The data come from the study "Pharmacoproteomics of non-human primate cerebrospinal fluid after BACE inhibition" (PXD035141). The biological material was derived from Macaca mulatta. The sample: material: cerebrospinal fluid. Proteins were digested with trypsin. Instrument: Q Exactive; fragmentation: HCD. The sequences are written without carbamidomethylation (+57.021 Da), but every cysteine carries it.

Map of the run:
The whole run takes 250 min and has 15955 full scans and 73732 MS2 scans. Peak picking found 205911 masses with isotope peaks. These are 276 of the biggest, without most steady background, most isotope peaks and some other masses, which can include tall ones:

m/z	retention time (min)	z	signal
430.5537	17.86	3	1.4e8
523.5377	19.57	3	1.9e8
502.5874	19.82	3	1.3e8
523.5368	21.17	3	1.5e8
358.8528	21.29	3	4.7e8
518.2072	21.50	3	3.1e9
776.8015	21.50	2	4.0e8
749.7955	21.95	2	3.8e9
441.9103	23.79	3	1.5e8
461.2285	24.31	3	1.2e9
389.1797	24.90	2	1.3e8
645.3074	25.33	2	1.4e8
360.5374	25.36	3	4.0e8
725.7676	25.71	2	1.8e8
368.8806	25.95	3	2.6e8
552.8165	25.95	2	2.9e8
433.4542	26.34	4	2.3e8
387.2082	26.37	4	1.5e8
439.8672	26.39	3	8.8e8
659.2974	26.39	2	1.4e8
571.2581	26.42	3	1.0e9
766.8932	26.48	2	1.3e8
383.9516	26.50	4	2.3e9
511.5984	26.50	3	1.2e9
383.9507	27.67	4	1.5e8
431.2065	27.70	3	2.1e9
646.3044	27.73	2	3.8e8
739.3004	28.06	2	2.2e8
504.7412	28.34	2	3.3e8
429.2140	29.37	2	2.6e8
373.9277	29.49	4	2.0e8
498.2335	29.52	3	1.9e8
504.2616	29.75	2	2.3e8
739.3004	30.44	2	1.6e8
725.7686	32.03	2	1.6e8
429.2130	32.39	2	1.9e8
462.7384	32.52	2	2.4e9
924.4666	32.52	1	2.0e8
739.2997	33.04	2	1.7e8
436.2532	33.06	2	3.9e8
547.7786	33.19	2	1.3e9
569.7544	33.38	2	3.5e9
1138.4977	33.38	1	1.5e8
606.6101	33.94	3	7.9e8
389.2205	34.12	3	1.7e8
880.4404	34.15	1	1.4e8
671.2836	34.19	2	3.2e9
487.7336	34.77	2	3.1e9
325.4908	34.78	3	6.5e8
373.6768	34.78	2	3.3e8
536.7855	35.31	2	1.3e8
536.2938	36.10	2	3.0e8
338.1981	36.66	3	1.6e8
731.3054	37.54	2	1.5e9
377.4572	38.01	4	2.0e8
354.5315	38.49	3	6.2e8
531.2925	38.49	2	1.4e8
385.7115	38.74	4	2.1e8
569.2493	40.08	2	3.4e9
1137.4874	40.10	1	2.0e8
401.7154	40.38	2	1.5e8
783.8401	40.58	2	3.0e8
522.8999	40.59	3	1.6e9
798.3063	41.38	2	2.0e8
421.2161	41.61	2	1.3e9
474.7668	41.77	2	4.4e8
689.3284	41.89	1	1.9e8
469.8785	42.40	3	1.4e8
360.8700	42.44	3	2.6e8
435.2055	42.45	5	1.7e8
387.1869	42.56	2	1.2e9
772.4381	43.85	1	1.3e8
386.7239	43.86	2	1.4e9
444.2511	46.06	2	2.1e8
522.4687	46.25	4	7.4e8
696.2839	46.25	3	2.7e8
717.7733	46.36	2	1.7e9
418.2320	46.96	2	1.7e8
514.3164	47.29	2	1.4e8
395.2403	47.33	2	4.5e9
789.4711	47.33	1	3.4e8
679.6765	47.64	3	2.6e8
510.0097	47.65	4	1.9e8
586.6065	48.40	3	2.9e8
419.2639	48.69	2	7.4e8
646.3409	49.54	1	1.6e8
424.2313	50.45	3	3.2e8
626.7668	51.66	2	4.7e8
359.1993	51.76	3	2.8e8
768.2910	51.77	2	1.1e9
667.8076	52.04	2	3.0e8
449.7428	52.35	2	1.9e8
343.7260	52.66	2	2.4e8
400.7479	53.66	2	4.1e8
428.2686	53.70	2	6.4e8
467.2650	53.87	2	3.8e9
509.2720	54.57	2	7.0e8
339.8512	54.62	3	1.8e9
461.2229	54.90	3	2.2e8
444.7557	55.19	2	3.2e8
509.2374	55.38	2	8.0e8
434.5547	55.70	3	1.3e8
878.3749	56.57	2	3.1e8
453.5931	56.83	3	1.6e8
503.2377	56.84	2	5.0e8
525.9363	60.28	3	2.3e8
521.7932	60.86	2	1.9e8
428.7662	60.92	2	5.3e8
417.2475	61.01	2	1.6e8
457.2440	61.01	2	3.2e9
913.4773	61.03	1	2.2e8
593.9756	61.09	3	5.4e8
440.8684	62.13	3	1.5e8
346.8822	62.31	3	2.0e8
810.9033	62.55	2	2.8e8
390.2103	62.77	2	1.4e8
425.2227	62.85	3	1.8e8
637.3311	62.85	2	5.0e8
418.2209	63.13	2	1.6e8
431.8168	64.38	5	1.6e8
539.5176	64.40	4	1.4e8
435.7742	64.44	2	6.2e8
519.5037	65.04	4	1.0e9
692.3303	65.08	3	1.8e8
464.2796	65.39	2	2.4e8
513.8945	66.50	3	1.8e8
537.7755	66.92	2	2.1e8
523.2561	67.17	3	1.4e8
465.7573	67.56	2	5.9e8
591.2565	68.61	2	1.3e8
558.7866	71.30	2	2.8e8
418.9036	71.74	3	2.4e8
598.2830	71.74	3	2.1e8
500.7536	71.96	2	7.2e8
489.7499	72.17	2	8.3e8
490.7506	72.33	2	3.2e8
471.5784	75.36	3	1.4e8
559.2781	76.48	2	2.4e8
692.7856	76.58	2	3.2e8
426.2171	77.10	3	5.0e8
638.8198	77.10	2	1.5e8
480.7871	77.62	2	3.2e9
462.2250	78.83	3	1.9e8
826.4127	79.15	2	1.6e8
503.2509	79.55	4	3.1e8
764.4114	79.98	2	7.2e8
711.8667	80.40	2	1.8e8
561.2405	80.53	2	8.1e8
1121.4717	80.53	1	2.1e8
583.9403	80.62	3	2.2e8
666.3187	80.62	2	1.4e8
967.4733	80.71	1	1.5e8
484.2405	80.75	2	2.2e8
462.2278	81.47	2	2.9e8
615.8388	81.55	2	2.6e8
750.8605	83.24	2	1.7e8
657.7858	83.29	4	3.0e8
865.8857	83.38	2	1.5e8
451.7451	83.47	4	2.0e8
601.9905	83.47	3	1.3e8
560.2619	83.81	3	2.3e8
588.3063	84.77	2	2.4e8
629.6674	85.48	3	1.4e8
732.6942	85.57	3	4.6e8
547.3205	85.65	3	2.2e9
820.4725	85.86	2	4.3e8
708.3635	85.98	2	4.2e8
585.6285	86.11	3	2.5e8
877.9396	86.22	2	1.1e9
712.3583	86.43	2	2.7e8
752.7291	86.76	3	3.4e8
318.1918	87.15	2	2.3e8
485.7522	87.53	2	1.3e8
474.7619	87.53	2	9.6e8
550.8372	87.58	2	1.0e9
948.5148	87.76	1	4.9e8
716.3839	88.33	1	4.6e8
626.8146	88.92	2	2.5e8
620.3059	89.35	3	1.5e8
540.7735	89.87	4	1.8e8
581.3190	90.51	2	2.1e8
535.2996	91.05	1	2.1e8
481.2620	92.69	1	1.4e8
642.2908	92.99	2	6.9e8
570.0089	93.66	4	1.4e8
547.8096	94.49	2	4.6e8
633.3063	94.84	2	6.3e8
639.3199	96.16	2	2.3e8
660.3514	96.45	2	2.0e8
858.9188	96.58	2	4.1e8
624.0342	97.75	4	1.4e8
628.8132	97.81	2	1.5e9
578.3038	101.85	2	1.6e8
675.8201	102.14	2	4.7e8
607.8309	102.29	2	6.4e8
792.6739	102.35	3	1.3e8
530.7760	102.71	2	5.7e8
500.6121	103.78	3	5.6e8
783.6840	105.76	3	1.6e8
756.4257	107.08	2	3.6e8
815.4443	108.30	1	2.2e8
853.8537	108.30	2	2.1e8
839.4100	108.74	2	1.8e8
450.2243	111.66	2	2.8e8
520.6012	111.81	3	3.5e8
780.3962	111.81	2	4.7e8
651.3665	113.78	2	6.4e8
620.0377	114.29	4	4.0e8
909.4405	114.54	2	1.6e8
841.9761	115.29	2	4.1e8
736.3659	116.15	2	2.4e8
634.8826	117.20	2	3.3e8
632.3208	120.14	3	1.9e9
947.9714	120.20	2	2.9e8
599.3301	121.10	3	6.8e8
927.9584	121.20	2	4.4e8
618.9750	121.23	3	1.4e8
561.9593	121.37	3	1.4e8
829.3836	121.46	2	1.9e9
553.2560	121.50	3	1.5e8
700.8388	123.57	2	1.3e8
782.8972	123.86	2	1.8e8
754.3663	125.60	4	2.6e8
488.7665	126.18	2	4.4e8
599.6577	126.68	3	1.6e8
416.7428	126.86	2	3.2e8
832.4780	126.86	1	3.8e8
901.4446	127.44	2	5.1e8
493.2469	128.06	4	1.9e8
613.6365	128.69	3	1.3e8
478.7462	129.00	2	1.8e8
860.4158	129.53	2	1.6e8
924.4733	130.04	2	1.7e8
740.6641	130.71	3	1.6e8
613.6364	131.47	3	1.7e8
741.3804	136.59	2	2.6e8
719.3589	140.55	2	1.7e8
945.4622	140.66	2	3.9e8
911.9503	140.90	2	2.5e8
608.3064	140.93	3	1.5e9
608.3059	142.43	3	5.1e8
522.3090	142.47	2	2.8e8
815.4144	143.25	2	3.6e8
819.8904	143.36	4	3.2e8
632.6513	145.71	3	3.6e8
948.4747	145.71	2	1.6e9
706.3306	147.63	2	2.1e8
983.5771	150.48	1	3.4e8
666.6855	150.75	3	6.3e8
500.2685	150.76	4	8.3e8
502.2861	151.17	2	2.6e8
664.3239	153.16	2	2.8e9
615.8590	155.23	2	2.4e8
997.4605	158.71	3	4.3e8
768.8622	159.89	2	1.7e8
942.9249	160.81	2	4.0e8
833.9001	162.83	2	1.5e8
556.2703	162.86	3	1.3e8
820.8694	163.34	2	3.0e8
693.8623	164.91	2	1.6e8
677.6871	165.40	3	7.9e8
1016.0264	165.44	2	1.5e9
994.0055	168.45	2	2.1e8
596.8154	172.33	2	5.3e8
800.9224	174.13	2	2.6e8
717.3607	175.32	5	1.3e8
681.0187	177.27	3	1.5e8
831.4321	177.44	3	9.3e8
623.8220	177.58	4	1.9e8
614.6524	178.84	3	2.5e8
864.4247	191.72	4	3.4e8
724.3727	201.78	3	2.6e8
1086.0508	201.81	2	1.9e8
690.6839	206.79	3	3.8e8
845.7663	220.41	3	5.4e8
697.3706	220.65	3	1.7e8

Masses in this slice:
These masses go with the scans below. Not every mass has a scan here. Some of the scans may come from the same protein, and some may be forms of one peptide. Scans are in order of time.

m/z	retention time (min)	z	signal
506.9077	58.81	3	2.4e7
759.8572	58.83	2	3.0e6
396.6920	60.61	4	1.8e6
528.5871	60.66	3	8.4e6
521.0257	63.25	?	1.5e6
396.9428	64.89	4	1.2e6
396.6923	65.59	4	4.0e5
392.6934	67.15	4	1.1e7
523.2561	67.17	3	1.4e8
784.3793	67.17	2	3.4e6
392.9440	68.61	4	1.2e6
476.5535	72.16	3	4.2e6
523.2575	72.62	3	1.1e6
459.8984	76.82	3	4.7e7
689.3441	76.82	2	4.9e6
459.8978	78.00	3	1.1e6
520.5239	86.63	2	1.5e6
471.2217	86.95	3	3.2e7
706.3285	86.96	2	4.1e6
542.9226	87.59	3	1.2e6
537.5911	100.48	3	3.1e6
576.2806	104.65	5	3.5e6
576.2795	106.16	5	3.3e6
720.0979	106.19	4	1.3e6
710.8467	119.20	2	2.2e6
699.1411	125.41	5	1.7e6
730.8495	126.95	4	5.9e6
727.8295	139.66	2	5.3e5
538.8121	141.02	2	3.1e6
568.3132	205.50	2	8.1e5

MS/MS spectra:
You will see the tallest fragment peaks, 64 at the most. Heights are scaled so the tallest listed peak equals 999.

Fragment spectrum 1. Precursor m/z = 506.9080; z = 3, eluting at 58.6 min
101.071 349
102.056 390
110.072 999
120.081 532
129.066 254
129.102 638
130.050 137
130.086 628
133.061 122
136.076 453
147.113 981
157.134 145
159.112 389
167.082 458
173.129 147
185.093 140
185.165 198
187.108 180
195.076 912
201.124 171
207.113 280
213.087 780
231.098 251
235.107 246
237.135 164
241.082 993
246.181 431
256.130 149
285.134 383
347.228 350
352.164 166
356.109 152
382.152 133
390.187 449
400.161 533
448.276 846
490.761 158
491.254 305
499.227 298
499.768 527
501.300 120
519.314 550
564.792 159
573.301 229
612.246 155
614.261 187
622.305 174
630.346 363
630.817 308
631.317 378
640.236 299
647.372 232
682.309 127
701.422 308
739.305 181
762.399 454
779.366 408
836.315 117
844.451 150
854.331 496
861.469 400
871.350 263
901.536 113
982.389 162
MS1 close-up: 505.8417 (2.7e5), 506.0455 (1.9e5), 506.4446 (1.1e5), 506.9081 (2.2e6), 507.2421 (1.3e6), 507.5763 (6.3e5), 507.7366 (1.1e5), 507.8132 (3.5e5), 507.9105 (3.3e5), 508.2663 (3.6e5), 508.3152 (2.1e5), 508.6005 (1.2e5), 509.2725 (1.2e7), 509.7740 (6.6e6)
Labelled peaks:
y1 +K	147.113
y2 +V	246.181
y3 +T	347.228
y4 +T	448.276
y5 +A	519.314
y6 +Q	647.372
y7 +D	762.399
y8 +V	861.469
y9^2 +H	499.768
y10^2 +F	573.301
y11^2 +D	630.817
y1-H2O	129.102
y1-NH3	130.086
y5-H2O	501.300
y6-NH3	630.346
y9-H2O^2	490.761
y9-NH3^2	491.254
y10-NH3^2	564.792
y11-NH3^2	622.305
b2-H2O	241.082
b3-H2O	356.109
b5-H2O	640.236
b6-H2O	739.305
b7-H2O	854.331
b8-H2O	982.389
a1	102.056
a2	231.098
internal TV-CO	173.129
internal TV	201.124
internal HV	237.135
internal FH	285.134
internal HVD	352.164
internal DFH	400.161
internal DFHV	499.227
immonium Q	101.071
immonium H	110.072
immonium F	120.081
y11^2 iso1	631.317
Interpretation: EEDFHVDQATTVK
Confidence: 0.99

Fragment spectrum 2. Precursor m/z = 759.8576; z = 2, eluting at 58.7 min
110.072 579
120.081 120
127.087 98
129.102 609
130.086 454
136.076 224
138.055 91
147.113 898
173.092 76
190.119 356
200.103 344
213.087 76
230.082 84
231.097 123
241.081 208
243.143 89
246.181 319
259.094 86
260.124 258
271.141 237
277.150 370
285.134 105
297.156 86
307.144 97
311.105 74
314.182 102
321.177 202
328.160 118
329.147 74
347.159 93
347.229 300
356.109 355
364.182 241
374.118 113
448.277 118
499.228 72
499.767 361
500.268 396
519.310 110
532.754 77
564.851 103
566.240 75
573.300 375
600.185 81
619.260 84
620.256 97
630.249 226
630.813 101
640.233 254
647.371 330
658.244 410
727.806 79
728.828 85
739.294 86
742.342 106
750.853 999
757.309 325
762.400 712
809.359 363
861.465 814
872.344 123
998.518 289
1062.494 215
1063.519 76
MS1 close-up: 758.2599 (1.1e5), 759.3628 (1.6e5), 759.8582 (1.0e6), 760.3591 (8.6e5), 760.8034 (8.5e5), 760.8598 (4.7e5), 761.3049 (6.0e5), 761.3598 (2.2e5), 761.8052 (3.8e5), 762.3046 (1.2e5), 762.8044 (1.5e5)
The same neutral mass as scan 1, in a different charge state and at about the same time. Shared peaks include scan 1's y4, y5, y6, y7, y8, y9^2, y10^2 and y11^2.
Labelled peaks:
y1 +K	147.113
y2 +V	246.181
y3 +T	347.229
y4 +T	448.277
y5 +A	519.310
y6 +Q	647.371
y7 +D	762.400
y8 +V	861.465
y9 +H	998.518
y9^2	499.767
y10^2 +F	573.300
y11^2 +D	630.813
b2 +EE	259.094
b3 +D	374.118
b5 +FH	658.244
b6 +V	757.309
b7 +D	872.344
y1-H2O	129.102
y1-NH3	130.086
b2-H2O	241.081
b3-H2O	356.109
b5-H2O	640.233
b6-H2O	739.294
a2	231.097
a5	630.249
prec-H2O^2	750.853
internal AT	173.092
internal QA	200.103
internal FH	285.134
internal DFHV	499.228
immonium H	110.072
immonium F	120.081
y9^2 iso1	500.268
Interpretation: EEDFHVDQATTVK
Confidence: 0.99

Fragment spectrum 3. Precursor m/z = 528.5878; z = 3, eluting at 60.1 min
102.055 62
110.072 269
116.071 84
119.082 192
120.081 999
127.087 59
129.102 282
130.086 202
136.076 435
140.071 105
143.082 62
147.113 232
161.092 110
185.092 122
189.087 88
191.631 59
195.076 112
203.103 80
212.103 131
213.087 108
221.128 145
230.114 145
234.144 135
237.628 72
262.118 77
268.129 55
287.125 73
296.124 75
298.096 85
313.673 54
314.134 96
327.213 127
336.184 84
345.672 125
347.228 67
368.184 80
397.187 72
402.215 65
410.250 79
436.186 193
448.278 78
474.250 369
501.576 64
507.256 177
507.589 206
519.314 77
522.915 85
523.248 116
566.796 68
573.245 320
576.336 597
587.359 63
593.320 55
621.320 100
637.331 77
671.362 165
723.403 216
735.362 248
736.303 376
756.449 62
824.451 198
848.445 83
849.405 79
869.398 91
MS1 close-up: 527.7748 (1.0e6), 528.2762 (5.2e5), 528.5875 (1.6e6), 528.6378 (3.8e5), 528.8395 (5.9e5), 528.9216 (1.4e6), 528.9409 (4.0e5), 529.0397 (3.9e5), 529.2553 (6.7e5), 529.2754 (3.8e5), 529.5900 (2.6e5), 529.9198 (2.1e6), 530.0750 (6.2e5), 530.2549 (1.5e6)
Labelled peaks:
y1 +K	147.113
y3 +CE	436.186
y4 +H	573.245
y4^2	287.125
y5 +Y	736.303
b3 +RLG	327.213
b4 +M[Oxidation]	474.250
b4^2	237.628
b5 +F	621.320
b6 +N	735.362
b6^2	368.184
b7 +I	848.445
y1-H2O	129.102
y1-NH3	130.086
b2-NH3^2	127.087
b4-CH4SO	410.250
b6-CH4SO	671.362
a5	593.320
prec-CH4SO^3	507.256
prec-NH3^3	522.915
internal FN	262.118
internal HC	298.096
immonium E	102.055
immonium H	110.072
immonium F	120.081
immonium Y	136.076
prec-CH4SO^3 iso1	507.589
prec-NH3^3 iso1	523.248
Interpretation: RLGM[Oxidation]FNIYHCEK
Confidence: 0.99

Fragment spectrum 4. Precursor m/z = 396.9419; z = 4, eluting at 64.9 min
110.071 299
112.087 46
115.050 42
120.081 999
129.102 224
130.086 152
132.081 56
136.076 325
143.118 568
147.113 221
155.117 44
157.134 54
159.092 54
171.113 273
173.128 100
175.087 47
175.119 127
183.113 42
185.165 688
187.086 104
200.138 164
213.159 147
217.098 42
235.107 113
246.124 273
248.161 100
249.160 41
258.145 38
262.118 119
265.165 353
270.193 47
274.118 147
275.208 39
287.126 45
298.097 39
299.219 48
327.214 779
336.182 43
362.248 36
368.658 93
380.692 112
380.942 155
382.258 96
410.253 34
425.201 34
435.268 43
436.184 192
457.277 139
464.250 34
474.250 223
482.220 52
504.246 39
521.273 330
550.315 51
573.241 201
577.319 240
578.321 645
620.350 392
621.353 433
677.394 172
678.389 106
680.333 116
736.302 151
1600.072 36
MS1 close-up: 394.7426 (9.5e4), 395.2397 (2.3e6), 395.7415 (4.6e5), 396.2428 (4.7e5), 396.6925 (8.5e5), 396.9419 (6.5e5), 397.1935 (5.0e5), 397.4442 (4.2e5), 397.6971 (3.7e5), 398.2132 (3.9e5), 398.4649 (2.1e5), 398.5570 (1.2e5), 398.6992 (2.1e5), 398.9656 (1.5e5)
Labelled peaks:
y1 +K	147.113
y3 +CE	436.184
y4 +H	573.241
y4^2	287.126
y5 +Y	736.302
y5^2	368.658
y6^2 +I	425.201
y7^2 +N	482.220
b2 +RL	270.193
b3 +G	327.214
b4 +M[Oxidation]	474.250
y1-H2O	129.102
y1-NH3	130.086
y2-H2O	258.145
b4-CH4SO	410.253
a3	299.219
prec-CH4SO^4	380.692
immonium H	110.071
immonium R-NH3	112.087
immonium F	120.081
immonium Y	136.076
prec-CH4SO^4 iso1	380.942
Interpretation: RLGM[Oxidation]FNIYHCEK isolated at M+1
Confidence: 0.99

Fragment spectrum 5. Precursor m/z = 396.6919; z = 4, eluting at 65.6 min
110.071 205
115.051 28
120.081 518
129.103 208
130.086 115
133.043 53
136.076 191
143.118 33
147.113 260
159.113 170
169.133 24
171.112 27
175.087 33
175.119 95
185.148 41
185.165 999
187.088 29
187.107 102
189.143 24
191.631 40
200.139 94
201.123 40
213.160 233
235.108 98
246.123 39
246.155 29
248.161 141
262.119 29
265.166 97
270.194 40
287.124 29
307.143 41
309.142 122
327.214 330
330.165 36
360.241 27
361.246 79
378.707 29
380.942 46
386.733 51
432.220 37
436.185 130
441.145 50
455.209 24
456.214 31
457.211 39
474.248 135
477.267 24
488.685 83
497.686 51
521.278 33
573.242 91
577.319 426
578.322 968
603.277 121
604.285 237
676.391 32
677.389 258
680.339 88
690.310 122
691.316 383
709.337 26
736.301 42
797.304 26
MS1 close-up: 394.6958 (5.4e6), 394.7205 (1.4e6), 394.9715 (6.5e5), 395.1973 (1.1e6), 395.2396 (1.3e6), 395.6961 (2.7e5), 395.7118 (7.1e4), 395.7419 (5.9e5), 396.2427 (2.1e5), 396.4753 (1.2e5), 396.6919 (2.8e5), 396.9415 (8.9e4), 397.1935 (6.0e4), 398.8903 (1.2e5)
The same neutral mass as scan 3, at another charge, but 6 min later. Recurring here: that scan's b3, b4, y1, y3, y4, y4^2 and y5.
Labelled peaks:
y1 +K	147.113
y3 +CE	436.185
y4 +H	573.242
y4^2	287.124
y5 +Y	736.301
b2 +RL	270.194
b3 +G	327.214
b4 +M[Oxidation]	474.248
y1-H2O	129.103
y1-NH3	130.086
b5-NH3	604.285
immonium H	110.071
immonium F	120.081
immonium C(cam)	133.043
immonium Y	136.076
Interpretation: RLGM[Oxidation]FNIYHCEK
Confidence: 0.99

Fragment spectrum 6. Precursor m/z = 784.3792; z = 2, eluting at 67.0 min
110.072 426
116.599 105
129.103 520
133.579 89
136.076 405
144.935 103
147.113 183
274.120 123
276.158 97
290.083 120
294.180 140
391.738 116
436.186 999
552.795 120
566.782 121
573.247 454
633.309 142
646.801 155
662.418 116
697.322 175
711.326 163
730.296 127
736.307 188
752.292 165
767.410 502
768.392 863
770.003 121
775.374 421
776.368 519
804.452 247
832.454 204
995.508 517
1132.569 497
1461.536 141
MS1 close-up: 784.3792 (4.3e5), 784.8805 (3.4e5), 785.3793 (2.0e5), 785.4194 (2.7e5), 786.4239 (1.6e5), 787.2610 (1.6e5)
Against scan 5, this peptide measures about 15.99 Da lighter. Recurring here: that scan's y1, y3, y4 and y5.
Labelled peaks:
y1 +K	147.113
y2 +E	276.158
y3 +C	436.186
y4 +H	573.247
y5 +Y	736.307
b7	832.454
b8 +Y	995.508
b9 +H	1132.569
b9^2	566.782
b10^2 +C	646.801
b11^2 +E	711.326
y1-H2O	129.103
y11-H2O^2	697.322
a7	804.452
prec-H2O^2	775.374
immonium H	110.072
immonium Y	136.076
Interpretation: RLGMFNIYHCEK
Confidence: 0.90

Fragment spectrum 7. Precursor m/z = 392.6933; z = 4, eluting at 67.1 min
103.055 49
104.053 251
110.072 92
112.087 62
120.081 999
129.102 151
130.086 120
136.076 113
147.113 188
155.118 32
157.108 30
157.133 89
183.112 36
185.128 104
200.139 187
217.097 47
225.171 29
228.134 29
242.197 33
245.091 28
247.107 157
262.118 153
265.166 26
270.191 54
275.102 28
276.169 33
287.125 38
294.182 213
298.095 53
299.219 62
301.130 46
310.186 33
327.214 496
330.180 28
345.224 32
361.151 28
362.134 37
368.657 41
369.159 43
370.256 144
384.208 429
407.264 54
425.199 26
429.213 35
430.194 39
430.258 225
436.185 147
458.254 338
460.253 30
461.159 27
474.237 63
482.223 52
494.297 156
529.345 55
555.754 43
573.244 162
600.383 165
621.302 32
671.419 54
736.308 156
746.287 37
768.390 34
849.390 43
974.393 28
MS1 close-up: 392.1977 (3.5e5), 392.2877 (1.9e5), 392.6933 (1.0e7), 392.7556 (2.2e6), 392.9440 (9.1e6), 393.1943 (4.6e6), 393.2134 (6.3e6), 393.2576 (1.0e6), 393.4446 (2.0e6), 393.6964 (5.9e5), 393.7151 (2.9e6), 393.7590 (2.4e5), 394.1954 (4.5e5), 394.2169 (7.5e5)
Same neutral mass as scan 6, at another charge and at about the same time. Shared peaks include scan 6's y1, y3, y4 and y5.
Labelled peaks:
y1 +K	147.113
y3 +CE	436.185
y4 +H	573.244
y4^2	287.125
y5 +Y	736.308
y5^2	368.657
y6 +I	849.390
y6^2	425.199
y7^2 +N	482.223
y8^2 +F	555.754
b2 +RL	270.191
b3 +G	327.214
b4 +M	458.254
y1-H2O	129.102
y1-NH3	130.086
b3-NH3	310.186
a2	242.197
a3	299.219
a4	430.258
internal NI-CO	200.139
internal NI	228.134
internal FN	262.118
internal HC	298.095
internal YH	301.130
internal YHC	461.159
immonium M	104.053
immonium H	110.072
immonium R-NH3	112.087
immonium F	120.081
immonium Y	136.076
Interpretation: RLGMFNIYHCEK
Confidence: 0.99

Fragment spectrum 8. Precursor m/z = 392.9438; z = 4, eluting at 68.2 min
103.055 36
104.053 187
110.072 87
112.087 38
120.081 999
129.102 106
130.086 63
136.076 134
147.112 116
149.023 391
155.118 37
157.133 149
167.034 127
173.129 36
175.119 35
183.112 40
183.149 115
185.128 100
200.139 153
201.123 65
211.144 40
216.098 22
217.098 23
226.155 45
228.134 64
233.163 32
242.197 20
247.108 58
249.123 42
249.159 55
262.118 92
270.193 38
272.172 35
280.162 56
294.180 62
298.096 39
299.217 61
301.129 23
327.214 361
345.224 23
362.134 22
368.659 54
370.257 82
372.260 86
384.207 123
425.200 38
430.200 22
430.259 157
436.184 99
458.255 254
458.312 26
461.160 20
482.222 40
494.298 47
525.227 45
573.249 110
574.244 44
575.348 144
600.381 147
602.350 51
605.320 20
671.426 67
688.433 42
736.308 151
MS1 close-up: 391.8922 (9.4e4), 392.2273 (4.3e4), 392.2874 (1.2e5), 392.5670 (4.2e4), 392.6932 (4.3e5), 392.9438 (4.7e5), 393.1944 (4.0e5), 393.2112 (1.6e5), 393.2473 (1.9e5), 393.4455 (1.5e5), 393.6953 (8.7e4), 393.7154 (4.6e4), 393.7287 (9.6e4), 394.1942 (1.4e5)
Labelled peaks:
y1 +K	147.112
y3 +CE	436.184
y4 +H	573.249
y5 +Y	736.308
y5^2	368.659
y6^2 +I	425.200
y7^2 +N	482.222
b2 +RL	270.193
b3 +G	327.214
b4 +M	458.255
b5 +F	605.320
y1-H2O	129.102
y1-NH3	130.086
a2	242.197
a3	299.217
a4	430.259
internal NI-CO	200.139
internal NI	228.134
internal FN	262.118
internal HC	298.096
internal YH	301.129
internal YHC	461.160
internal IYHC	574.244
immonium M	104.053
immonium H	110.072
immonium R-NH3	112.087
immonium F	120.081
immonium Y	136.076
Interpretation: RLGMFNIYHCEK isolated at M+1
Confidence: 0.99

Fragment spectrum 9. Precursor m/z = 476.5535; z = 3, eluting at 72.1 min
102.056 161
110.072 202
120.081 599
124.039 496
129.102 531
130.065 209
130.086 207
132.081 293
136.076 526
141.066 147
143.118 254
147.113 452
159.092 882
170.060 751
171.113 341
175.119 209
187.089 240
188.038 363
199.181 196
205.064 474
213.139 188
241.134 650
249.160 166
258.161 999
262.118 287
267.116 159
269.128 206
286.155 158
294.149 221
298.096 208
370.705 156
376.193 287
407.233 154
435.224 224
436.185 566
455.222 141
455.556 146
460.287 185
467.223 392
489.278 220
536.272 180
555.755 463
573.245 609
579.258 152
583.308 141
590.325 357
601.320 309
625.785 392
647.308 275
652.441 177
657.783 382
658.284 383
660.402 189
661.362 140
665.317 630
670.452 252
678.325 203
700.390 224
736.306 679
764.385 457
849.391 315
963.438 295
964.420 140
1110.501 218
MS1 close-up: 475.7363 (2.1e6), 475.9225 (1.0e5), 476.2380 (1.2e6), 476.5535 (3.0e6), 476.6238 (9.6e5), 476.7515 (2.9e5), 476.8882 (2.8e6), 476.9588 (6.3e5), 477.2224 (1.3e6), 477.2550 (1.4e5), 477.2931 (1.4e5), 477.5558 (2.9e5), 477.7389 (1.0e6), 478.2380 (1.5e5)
Relative to scan 5, the neutral mass is about 156.10 Da lighter. Shared peaks include scan 5's y1, y3, y4 and y5. Shifted by that mass: scan 5's b3 to 171.113 (b2 here).
Labelled peaks:
y1 +K	147.113
y3 +CE	436.185
y4 +H	573.245
y5 +Y	736.306
y6 +I	849.391
y7 +N	963.438
y8 +F	1110.501
y8^2	555.755
y10^2 +GM[Oxidation]	657.783
b2 +LG	171.113
b5 +M[Oxidation]FN	579.258
y1-H2O	129.102
y1-NH3	130.086
y10-CH4SO^2	625.785
a2	143.118
prec-CH4SO^3	455.222
immonium E	102.056
immonium H	110.072
immonium F	120.081
immonium Y	136.076
prec-CH4SO^3 iso1	455.556
y10^2 iso1	658.284
Interpretation: LGM[Oxidation]FNIYHCEK
Confidence: 0.99

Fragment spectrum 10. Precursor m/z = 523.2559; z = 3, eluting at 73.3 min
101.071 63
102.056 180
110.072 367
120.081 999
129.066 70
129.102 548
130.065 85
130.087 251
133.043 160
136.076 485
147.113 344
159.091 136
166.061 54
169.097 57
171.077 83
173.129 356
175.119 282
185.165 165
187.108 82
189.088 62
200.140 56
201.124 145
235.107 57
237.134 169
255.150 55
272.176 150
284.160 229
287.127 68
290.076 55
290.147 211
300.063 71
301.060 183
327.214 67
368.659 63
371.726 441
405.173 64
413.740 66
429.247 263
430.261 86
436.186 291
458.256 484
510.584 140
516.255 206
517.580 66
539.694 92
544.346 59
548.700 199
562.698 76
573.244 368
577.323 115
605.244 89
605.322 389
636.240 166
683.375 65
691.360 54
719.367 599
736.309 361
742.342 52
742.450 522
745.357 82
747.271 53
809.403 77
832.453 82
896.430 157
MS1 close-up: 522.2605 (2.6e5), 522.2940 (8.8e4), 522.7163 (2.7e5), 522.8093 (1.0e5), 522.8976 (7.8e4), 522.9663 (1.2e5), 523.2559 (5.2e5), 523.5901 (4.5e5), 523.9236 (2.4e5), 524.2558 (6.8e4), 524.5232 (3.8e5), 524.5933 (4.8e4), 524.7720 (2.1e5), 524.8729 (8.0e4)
Same neutral mass as scan 7, in a different charge state, but 6 min later. Recurring here: scan 7's b3, b4, y1, y3, y4, y4^2, y5 and y5^2.
Labelled peaks:
y1 +K	147.113
y3 +CE	436.186
y4 +H	573.244
y4^2	287.127
y5 +Y	736.309
y5^2	368.659
b3 +RLG	327.214
b4 +M	458.256
b5 +F	605.322
b6 +N	719.367
b7 +I	832.453
y1-H2O	129.102
y1-NH3	130.087
a4	430.261
prec-NH3^3	517.580
immonium E	102.056
immonium H	110.072
immonium F	120.081
immonium C(cam)	133.043
immonium Y	136.076
Interpretation: RLGMFNIYHCEK
Confidence: 0.99

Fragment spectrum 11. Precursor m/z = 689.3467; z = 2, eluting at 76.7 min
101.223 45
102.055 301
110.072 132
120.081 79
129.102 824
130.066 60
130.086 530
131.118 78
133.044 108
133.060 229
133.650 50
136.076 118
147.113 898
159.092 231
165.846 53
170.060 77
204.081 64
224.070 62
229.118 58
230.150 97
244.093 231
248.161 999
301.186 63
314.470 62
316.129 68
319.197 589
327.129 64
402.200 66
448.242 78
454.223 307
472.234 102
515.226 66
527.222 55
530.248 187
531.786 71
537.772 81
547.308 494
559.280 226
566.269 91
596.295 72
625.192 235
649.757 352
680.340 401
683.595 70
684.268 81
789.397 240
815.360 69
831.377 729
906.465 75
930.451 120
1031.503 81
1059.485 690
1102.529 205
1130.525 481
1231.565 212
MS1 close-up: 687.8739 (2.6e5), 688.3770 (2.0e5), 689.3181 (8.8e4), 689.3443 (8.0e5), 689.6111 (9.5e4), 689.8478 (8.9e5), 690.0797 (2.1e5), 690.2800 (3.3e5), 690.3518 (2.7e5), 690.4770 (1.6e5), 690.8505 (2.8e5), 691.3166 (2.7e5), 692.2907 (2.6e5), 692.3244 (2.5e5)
Labelled peaks:
y1 +K	147.113
y2 +T	248.161
y3 +A	319.197
y4 +E	448.242
y5 +V	547.308
y8 +PFD	906.465
y9^2 +R	531.786
y10^2 +E	596.295
b2 +WE	316.129
b3 +R	472.234
b6 +PFD	831.377
b7 +V	930.451
b8 +E	1059.485
b8^2	530.248
b9 +A	1130.525
b10 +T	1231.565
y1-H2O	129.102
y1-NH3	130.086
y2-H2O	230.150
y3-H2O	301.186
b3-H2O	454.223
a9	1102.529
prec-H2O^2	680.340
internal VE	229.118
immonium E	102.055
immonium F	120.081
immonium W	159.092
Interpretation: WERPFDVEATK
Confidence: 0.99

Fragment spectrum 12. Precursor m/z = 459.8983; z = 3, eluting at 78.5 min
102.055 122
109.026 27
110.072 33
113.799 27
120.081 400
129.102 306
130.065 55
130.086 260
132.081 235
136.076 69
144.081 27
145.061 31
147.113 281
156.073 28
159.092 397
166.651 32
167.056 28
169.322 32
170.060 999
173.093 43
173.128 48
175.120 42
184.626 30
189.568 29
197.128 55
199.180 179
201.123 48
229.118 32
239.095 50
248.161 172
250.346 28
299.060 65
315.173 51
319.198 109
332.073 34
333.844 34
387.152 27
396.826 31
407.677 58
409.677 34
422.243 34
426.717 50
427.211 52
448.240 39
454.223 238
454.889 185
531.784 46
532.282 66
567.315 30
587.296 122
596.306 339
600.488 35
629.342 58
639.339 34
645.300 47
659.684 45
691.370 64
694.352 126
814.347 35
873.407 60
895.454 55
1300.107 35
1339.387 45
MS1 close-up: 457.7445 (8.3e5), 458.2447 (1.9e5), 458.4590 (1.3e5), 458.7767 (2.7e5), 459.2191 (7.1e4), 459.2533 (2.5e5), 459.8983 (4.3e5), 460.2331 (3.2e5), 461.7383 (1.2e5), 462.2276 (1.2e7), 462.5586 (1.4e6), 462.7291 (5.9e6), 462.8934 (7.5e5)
Same neutral mass as scan 11, at another charge, but 2 min later. Recurring here: scan 11's y1, y2, y3, y4, y9^2 and y10^2.
Labelled peaks:
y1 +K	147.113
y2 +T	248.161
y3 +A	319.198
y4 +E	448.240
y9^2	531.784
y10^2 +E	596.306
y1-H2O	129.102
y1-NH3	130.086
y10-H2O^2	587.296
b6-NH3	814.347
b6-NH3^2	407.677
prec-NH3^3	454.223
immonium E	102.055
immonium F	120.081
immonium W	159.092
Interpretation: WERPFDVEATK
Confidence: 0.99

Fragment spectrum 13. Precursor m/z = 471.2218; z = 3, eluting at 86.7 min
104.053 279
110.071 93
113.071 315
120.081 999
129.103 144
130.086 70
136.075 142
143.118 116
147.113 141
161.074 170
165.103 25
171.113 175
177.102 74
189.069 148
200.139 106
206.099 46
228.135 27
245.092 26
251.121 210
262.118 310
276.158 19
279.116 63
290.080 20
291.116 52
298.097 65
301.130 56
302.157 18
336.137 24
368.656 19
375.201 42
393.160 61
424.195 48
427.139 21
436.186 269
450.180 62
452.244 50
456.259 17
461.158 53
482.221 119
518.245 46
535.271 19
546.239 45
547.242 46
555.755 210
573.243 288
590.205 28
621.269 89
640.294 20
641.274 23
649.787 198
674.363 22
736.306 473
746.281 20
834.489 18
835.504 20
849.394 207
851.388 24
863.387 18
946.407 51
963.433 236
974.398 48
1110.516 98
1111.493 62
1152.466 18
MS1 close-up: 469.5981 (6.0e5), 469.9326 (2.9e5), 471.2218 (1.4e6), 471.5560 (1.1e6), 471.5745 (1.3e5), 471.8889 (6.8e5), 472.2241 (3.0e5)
Against scan 9, this peptide measures about 16.00 Da lighter. Shared peaks include that scan's y1, y3, y4, y5, y6, y7, y8 and y8^2. Moved by the same mass, divided by the ion's charge: scan 9's y10^2 to 649.787.
Labelled peaks:
y1 +K	147.113
y2 +E	276.158
y3 +C	436.186
y4 +H	573.243
y5 +Y	736.306
y5^2	368.656
y6 +I	849.394
y7 +N	963.433
y7^2	482.221
y8 +F	1110.516
y8^2	555.755
y9^2 +M	621.269
y10^2 +G	649.787
b2 +LG	171.113
b3 +M	302.157
y1-H2O	129.103
y1-NH3	130.086
y7-NH3	946.407
y8-NH3^2	547.242
y10-NH3^2	641.274
b5-NH3	546.239
a2	143.118
internal GM-CO	161.074
internal GM	189.069
internal NI-CO	200.139
internal NI	228.135
internal MF-CO	251.121
internal FN	262.118
internal MF	279.116
internal CE	290.080
internal HC	298.097
internal YH	301.130
internal GMF	336.137
internal FNI	375.201
internal MFN	393.160
internal HCE	427.139
internal GMFN	450.180
internal YHC	461.158
internal YHCE	590.205
immonium M	104.053
immonium H	110.071
immonium F	120.081
immonium Y	136.075
Interpretation: LGMFNIYHCEK
Confidence: 0.99

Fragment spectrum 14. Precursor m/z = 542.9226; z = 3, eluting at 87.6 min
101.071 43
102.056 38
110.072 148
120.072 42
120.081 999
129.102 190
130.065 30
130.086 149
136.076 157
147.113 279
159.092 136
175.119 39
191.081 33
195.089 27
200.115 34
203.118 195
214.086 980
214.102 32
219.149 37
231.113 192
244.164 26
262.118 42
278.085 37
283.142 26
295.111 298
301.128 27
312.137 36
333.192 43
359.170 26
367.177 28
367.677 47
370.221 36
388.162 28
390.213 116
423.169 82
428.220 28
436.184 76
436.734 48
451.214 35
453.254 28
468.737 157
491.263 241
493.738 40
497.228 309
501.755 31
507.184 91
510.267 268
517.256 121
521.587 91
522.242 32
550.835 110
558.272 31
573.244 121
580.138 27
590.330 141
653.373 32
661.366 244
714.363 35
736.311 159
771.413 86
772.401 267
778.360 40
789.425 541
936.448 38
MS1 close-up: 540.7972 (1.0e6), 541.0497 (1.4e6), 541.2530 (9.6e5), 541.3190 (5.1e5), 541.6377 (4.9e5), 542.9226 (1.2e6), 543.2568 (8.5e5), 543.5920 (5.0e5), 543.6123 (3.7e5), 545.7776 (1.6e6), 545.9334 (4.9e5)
Against scan 3, this peptide measures about 43.00 Da heavier. The peaks in common include scan 3's y1, y3, y4 and y5. Shifted by that mass: that scan's b3 to 370.221, b4 to 517.256, b6 to 778.360.
Labelled peaks:
y1 +K	147.113
y3 +CE	436.184
y4 +H	573.244
y5 +Y	736.311
b1 +[Carbamyl]-R	200.115
b3 +LG	370.221
b4 +M[Oxidation]	517.256
b6 +FN	778.360
y1-H2O	129.102
y1-NH3	130.086
b4-CH4SO	453.254
prec-CH4SO^3	521.587
internal M[Oxidation]FNI	522.242
immonium E	102.056
immonium H	110.072
immonium F	120.081
immonium Y	136.076
Interpretation: [Carbamyl]-RLGM[Oxidation]FNIYHCEK
Confidence: 0.90

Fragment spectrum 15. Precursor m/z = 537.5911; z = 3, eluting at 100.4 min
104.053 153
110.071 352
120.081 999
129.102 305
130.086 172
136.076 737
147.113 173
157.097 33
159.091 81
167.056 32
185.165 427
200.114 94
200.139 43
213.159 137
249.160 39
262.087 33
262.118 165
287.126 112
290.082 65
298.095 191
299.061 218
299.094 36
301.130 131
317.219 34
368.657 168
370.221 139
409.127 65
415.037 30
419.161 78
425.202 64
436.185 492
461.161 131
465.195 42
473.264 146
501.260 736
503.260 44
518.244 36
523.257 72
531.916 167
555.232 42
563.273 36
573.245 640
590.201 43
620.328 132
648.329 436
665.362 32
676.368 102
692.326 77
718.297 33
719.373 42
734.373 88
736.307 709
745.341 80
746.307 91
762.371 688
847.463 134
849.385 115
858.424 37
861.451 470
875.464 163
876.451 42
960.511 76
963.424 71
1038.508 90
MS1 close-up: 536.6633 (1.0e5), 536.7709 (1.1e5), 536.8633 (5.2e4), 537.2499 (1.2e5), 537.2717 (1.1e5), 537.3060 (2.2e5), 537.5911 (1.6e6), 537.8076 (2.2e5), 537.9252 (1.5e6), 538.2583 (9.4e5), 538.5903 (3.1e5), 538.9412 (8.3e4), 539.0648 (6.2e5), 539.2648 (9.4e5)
Relative to scan 14, this peptide measures about 15.99 Da lighter. The peaks in common include that scan's b1, b3, y1, y3, y4 and y5. Moved by the same mass: that scan's b4 to 501.260, b6 to 762.371.
Labelled peaks:
y1 +K	147.113
y3 +CE	436.185
y4 +H	573.245
y4^2	287.126
y5 +Y	736.307
y5^2	368.657
y6 +I	849.385
y6^2	425.202
b1 +[Carbamyl]-R	200.114
b3 +LG	370.221
b4 +M	501.260
b5 +F	648.329
b6 +N	762.371
b8 +IY	1038.508
y1-H2O	129.102
y1-NH3	130.086
y3-NH3	419.161
y4-H2O	555.232
y5-H2O	718.297
b6-NH3	745.341
b7-NH3	858.424
a4	473.264
a6	734.373
prec-NH3^3	531.916
internal CE-CO	262.087
internal FN	262.118
internal CE	290.082
internal HC	298.095
internal YH	301.130
internal YHC	461.161
internal YHCE	590.201
immonium M	104.053
immonium H	110.071
immonium F	120.081
immonium Y	136.076
Interpretation: [Carbamyl]-RLGMFNIYHCEK
Confidence: 0.80
Next best: none of these (confidence 0.20)

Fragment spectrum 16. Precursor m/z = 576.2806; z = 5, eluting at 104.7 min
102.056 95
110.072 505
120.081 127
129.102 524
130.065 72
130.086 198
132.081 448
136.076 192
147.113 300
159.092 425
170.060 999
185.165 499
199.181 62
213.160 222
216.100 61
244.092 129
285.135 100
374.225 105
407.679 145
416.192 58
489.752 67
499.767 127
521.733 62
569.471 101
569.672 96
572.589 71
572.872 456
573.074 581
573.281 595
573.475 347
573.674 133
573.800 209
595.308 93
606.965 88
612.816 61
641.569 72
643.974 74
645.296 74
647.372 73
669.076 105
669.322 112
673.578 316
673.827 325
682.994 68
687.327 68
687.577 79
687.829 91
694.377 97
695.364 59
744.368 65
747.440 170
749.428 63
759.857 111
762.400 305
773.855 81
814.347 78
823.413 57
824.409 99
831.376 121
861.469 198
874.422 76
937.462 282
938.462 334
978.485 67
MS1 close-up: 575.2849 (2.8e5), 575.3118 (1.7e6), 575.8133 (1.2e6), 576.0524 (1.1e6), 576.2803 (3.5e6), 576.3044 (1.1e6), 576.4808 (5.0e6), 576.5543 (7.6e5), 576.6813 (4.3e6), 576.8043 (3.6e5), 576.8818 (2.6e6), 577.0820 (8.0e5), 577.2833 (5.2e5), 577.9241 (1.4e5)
Relative to scan 1, this peptide measures about 1358.66 Da heavier. The peaks in common include scan 1's y1, y6, y7, y8 and y9^2.
Labelled peaks:
y1 +K	147.113
y6	647.372
y7 +D	762.400
y8 +V	861.469
y9^2 +H	499.767
y13^2	759.857
y15^2 +TK	874.422
y16^3 +A	606.965
b6	831.376
b6^2	416.192
y1-H2O	129.102
y1-NH3	130.086
b6-NH3	814.347
b6-NH3^2	407.679
b8-NH3^2	521.733
prec-NH3^5	572.872
immonium E	102.056
immonium H	110.072
immonium F	120.081
immonium W	159.092
prec-NH3^5 iso1	573.074
Interpretation: WERPFDVEATKEEDFHVDQATTVK
Confidence: 0.90

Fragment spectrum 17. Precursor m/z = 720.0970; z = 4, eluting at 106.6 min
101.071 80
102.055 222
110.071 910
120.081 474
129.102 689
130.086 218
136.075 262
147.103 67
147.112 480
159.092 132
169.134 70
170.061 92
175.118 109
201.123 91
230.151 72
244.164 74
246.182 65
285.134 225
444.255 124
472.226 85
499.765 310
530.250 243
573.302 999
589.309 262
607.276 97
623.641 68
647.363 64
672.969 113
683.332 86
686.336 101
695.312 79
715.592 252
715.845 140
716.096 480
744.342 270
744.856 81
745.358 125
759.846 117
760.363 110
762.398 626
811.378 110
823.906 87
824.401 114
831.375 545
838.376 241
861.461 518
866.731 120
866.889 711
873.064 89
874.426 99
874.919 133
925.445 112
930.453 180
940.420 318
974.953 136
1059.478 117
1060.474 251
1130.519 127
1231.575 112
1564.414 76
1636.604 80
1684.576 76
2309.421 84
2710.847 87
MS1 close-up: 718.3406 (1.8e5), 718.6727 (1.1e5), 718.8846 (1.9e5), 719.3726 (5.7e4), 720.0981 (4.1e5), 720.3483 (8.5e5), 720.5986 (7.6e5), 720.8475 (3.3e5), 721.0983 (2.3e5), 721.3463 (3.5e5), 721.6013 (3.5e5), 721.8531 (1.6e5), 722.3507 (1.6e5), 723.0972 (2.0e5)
The same neutral mass as scan 16, at another charge, but 2 min later. Shared peaks include that scan's b6, y1, y6, y7, y8, y9^2, y13^2 and y15^2.
Labelled peaks:
y1 +K	147.112
y2 +V	246.182
y6	647.363
y7 +D	762.398
y8 +V	861.461
y9^2 +H	499.765
y10^2 +F	573.302
y13^2 +EED	759.846
y14^2 +K	823.906
y15^2 +T	874.426
b3 +WER	472.226
b6 +PFD	831.375
b7 +V	930.453
b8 +E	1059.478
b8^2	530.250
b9 +A	1130.519
b10 +T	1231.575
b12^2 +KE	744.856
b14^2 +ED	866.889
b15^2 +F	940.420
b16^3 +H	672.969
b18^3 +VD	744.342
y1-H2O	129.102
y1-NH3	130.086
y7-NH3	745.358
y12-H2O^2	686.336
b10-H2O^2	607.276
prec-H2O^4	715.592
prec-NH3^4	715.845
internal TV	201.123
internal TK	230.151
internal FH	285.134
immonium Q	101.071
immonium E	102.055
immonium H	110.071
immonium F	120.081
immonium W	159.092
y14^2 iso1	824.401
Interpretation: WERPFDVEATKEEDFHVDQATTVK
Confidence: 0.99

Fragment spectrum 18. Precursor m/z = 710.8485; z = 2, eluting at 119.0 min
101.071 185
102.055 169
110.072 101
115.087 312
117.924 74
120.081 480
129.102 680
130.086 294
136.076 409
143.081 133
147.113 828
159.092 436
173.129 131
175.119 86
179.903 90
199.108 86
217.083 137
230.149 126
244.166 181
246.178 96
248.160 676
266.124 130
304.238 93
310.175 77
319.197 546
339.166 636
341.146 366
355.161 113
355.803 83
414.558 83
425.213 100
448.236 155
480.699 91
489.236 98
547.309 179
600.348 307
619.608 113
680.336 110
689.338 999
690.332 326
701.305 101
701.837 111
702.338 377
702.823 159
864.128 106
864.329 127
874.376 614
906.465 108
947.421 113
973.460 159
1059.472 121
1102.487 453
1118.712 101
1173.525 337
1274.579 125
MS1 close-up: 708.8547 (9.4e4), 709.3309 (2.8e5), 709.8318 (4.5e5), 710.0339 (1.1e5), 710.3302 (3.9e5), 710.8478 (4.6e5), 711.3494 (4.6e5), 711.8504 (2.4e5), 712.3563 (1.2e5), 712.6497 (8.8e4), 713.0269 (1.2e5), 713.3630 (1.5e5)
Relative to scan 11, this peptide measures about 43.00 Da heavier. Recurring here: that scan's y1, y2, y3, y4, y5 and y8. Moved by the same mass: that scan's b6 to 874.376, b7 to 973.460, b8 to 1102.487, b9 to 1173.525, b10 to 1274.579.
Labelled peaks:
y1 +K	147.113
y2 +T	248.160
y3 +A	319.197
y4 +E	448.236
y5 +V	547.309
y8 +PFD	906.465
b6	874.376
b7 +V	973.460
b8 +E	1102.487
b9 +A	1173.525
b10 +T	1274.579
y1-H2O	129.102
y1-NH3	130.086
y2-H2O	230.149
prec-H2O^2	701.837
prec-NH3^2	702.338
immonium E	102.055
immonium F	120.081
immonium W	159.092
Interpretation: [Carbamyl]-WERPFDVEATK
Confidence: 0.80
Next best: none of these (confidence 0.20)

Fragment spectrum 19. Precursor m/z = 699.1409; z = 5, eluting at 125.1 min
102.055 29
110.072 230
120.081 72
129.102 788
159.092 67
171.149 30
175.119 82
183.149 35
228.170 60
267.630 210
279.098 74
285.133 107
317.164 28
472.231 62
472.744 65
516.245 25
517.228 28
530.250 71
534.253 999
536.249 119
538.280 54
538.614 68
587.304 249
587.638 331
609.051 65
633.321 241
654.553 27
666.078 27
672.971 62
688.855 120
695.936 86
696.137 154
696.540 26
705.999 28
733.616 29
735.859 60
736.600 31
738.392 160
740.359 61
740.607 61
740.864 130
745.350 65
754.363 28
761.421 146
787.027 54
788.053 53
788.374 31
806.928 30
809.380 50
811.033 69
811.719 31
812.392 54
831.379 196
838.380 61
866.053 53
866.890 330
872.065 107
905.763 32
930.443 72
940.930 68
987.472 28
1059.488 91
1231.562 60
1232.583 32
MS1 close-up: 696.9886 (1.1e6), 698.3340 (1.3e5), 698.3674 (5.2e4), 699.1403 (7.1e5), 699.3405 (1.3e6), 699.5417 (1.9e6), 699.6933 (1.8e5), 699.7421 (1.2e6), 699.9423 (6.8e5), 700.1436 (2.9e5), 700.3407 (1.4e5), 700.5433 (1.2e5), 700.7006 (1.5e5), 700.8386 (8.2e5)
Against scan 16, this peptide measures about 614.30 Da heavier. The peaks in common include scan 16's b6. Moved by the same mass, divided by the ion's charge: scan 16's y1 to 761.421 (y6 here), y9^2 to 806.928 (y14^2 here).
Labelled peaks:
y1 +R	175.119
y4 +PMM	534.253
y4^2	267.630
y5 +V	633.321
y5^2	317.164
y6 +K	761.421
y12^2	688.855
y13^2 +V	738.392
y14^2 +H	806.928
y14^3	538.280
y15^3 +F	587.304
y19^3	754.363
y20^3 +T	788.053
b3 +WER	472.231
b6 +PFD	831.379
b7 +V	930.443
b8 +E	1059.488
b8^2	530.250
b10 +AT	1231.562
b13^2 +KEE	809.380
b14^2 +D	866.890
b16^3 +FH	672.971
b17^3 +V	705.999
b19^3 +DQ	787.027
y4-H2O	516.245
y4-NH3	517.228
b12-H2O^2	735.859
internal VK	228.170
internal FH	285.133
immonium E	102.055
immonium H	110.072
immonium F	120.081
immonium W	159.092
y14^3 iso1	538.614
y15^3 iso1	587.638
Interpretation: WERPFDVEATKEEDFHVDQATTVKVPMMR
Confidence: 0.99

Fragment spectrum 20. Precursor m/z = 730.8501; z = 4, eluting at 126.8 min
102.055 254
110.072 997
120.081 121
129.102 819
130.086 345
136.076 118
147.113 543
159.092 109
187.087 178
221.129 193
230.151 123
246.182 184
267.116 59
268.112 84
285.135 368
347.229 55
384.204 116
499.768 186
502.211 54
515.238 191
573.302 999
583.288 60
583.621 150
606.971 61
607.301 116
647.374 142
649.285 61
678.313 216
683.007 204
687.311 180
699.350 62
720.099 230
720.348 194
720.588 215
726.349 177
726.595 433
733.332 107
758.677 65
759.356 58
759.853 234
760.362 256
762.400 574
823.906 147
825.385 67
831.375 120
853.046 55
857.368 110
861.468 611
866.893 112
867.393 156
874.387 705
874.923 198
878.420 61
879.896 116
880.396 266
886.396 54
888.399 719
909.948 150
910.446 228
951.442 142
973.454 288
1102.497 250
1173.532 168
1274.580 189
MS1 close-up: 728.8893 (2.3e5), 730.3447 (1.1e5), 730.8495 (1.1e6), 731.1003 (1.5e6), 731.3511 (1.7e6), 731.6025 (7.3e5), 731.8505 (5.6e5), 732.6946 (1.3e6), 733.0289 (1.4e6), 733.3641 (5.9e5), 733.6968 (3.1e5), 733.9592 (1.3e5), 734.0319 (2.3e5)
Relative to scan 16, the neutral mass is about 43.00 Da heavier. The peaks in common include scan 16's y1, y6, y7, y8, y9^2, y13^2 and y16^3. Moved by the same mass: that scan's b6 to 874.387.
Labelled peaks:
y1 +K	147.113
y2 +V	246.182
y3 +T	347.229
y6 +QAT	647.374
y7 +D	762.400
y8 +V	861.468
y9^2 +H	499.768
y10^2 +F	573.302
y13^2 +EED	759.853
y14^2 +K	823.906
y15^3 +T	583.288
y16^2 +A	909.948
y16^3	606.971
y18^3 +VE	683.007
b3 +[Carbamyl]-WER	515.238
b5 +PF	759.356
b6 +D	874.387
b7 +V	973.454
b8 +E	1102.497
b9 +A	1173.532
b10 +T	1274.580
b14^2	888.399
b16^3 +FH	687.311
b18^3 +VD	758.677
y1-H2O	129.102
y1-NH3	130.086
b6-NH3	857.368
prec-H2O^4	726.349
prec-NH3^4	726.595
internal TK	230.151
internal FH	285.135
internal FHV	384.204
internal KEED	502.211
immonium E	102.055
immonium H	110.072
immonium F	120.081
immonium W	159.092
y16^3 iso1	607.301
y16^2 iso1	910.446
Interpretation: [Carbamyl]-WERPFDVEATKEEDFHVDQATTVK
Confidence: 0.75
Next best: none of these (confidence 0.25)

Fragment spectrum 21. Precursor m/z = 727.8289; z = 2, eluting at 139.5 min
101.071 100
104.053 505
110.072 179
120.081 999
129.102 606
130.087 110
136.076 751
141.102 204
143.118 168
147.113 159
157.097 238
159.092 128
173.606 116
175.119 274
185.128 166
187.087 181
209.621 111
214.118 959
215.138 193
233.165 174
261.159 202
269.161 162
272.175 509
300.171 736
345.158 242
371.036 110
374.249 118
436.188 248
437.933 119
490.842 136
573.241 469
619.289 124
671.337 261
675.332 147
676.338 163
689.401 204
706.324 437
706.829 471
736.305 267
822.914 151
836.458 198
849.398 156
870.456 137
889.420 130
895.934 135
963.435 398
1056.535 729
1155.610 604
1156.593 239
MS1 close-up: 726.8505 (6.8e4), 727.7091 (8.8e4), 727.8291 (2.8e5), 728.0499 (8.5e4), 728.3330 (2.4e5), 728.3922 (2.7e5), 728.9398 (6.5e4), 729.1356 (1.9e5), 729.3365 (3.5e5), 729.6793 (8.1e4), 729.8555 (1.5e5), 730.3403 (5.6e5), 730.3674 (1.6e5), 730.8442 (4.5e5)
Relative to scan 13, this peptide measures about 43.00 Da heavier. Recurring here: scan 13's y1, y3, y4, y5, y6 and y7. Moved by the same mass: scan 13's b2 to 214.118, b3 to 345.158.
Labelled peaks:
y1 +K	147.113
y3 +CE	436.188
y4 +H	573.241
y5 +Y	736.305
y6 +I	849.398
y7 +N	963.435
b1 +[Carbamyl]-L	157.097
b2 +G	214.118
b3 +M	345.158
y1-NH3	130.087
a1	129.102
immonium M	104.053
immonium H	110.072
immonium F	120.081
immonium Y	136.076
Interpretation: [Carbamyl]-LGMFNIYHCEK
Confidence: 0.85
Next best: none of these (confidence 0.15)

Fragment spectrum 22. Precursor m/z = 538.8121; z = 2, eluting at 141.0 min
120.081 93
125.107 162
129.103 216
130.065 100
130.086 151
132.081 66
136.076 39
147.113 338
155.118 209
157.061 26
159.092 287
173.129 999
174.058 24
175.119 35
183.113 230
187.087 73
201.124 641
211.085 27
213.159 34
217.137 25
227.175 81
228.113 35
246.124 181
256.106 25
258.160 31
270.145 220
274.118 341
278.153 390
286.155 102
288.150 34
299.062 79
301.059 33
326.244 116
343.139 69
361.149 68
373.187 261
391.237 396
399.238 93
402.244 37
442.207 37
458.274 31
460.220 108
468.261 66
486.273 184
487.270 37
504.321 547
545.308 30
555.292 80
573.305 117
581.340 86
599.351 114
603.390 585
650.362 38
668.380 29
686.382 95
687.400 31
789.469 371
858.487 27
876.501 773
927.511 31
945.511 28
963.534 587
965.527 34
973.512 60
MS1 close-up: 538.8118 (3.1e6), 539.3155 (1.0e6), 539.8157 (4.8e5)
Labelled peaks:
y1 +K	147.113
y2 +M	278.153
y3 +L	391.237
y4 +L	504.321
y5 +V	603.390
y6 +W	789.469
y7 +S	876.501
y8 +S	963.534
b2 +LS	201.124
b5 +SWV	573.305
b6 +L	686.382
y1-H2O	129.103
y1-NH3	130.086
y7-H2O	858.487
b2-H2O	183.113
b3-H2O	270.145
b5-H2O	555.292
b6-H2O	668.380
a2	173.129
a5	545.308
internal VL	213.159
internal LL	227.175
internal SW-CO	246.124
internal SW-H2O	256.106
internal WV-CO	258.160
internal SW	274.118
internal WV	286.155
internal VLL	326.244
internal SSW-H2O	343.139
internal SSW	361.149
internal SWV	373.187
internal WVL	399.238
internal SSWV	460.220
internal SWVL	486.273
immonium W	159.092
Interpretation: LSSWVLLMK
Confidence: 0.99

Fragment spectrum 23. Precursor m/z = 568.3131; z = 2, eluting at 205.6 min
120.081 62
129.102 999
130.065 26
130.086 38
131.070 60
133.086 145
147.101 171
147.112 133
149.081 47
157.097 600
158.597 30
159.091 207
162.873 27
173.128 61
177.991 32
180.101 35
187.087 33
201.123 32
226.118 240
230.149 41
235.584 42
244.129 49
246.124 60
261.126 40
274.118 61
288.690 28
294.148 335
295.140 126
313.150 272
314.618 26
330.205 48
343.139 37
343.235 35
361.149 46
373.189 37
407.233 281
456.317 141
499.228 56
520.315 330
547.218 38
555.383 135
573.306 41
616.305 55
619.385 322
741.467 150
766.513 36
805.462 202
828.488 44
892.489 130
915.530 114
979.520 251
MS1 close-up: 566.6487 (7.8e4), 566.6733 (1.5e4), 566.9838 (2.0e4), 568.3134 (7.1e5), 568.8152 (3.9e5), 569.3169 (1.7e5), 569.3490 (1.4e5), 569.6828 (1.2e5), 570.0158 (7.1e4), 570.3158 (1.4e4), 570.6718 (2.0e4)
Labelled peaks:
y1 +K	147.112
y2 +M[Oxidation]	294.148
y3 +L	407.233
y4 +L	520.315
y5 +V	619.385
y6 +W	805.462
y7 +S	892.489
y8 +S	979.520
b1 +[Carbamyl]-L	157.097
b2 +S	244.129
b5 +SWV	616.305
y1-NH3	130.086
y2-CH4SO	230.149
y3-CH4SO	343.235
y4-CH4SO	456.317
y5-CH4SO	555.383
y6-CH4SO	741.467
y8-CH4SO	915.530
b2-H2O	226.118
b3-H2O	313.150
b4-H2O	499.228
a1	129.102
internal SW-CO	246.124
internal LM[Oxidation]	261.126
internal SW	274.118
internal SSW-H2O	343.139
internal SSW	361.149
internal SWV	373.189
immonium W	159.091
Interpretation: [Carbamyl]-LSSWVLLM[Oxidation]K
Confidence: 0.90

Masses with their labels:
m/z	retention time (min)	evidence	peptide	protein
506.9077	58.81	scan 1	EEDFHVDQATTVK	SERPINA1
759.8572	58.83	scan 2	EEDFHVDQATTVK	SERPINA1
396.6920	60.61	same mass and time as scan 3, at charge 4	RLGM[Oxidation]FNIYHCEK	SERPINA1
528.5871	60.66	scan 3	RLGM[Oxidation]FNIYHCEK	SERPINA1
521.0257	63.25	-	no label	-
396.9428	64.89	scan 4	RLGM[Oxidation]FNIYHCEK isolated at M+1	SERPINA1
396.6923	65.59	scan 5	RLGM[Oxidation]FNIYHCEK	SERPINA1
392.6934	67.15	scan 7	RLGMFNIYHCEK	SERPINA1
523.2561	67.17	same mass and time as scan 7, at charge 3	RLGMFNIYHCEK	SERPINA1
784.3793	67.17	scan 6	RLGMFNIYHCEK	SERPINA1
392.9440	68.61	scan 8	RLGMFNIYHCEK isolated at M+1	SERPINA1
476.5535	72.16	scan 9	LGM[Oxidation]FNIYHCEK	SERPINA1
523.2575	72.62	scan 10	RLGMFNIYHCEK	SERPINA1
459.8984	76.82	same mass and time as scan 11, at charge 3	WERPFDVEATK	SERPINA1
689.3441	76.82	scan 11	WERPFDVEATK	SERPINA1
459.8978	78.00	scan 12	WERPFDVEATK	SERPINA1
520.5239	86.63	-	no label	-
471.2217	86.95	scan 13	LGMFNIYHCEK	SERPINA1
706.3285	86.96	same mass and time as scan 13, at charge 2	LGMFNIYHCEK	SERPINA1
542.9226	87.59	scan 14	[Carbamyl]-RLGM[Oxidation]FNIYHCEK	SERPINA1
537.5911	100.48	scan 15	[Carbamyl]-RLGMFNIYHCEK (uncertain)	SERPINA1, if the peptide is right
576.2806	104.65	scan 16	WERPFDVEATKEEDFHVDQATTVK	SERPINA1
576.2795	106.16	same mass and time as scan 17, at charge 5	WERPFDVEATKEEDFHVDQATTVK	SERPINA1
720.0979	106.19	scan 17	WERPFDVEATKEEDFHVDQATTVK	SERPINA1
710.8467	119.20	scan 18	[Carbamyl]-WERPFDVEATK (uncertain)	SERPINA1, if the peptide is right
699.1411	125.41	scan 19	WERPFDVEATKEEDFHVDQATTVKVPMMR	SERPINA1
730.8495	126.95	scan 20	[Carbamyl]-WERPFDVEATKEEDFHVDQATTVK (uncertain)	SERPINA1, if the peptide is right
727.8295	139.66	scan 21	[Carbamyl]-LGMFNIYHCEK	SERPINA1
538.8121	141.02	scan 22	LSSWVLLMK	SERPINA1
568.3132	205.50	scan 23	[Carbamyl]-LSSWVLLM[Oxidation]K	SERPINA1

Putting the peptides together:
- Scans 1, 2, 3, 4, 5, 6, 7, 8, 9, 10, 11, 12, 13, 14, 16, 17, 19, 21, 22 and 23: 7 peptides of Alpha-1-antitrypsin (SERPINA1, F6U0C8). These scans cover residues 258-307 of its 458 residues. Scans 15, 18 and 20 may belong here too.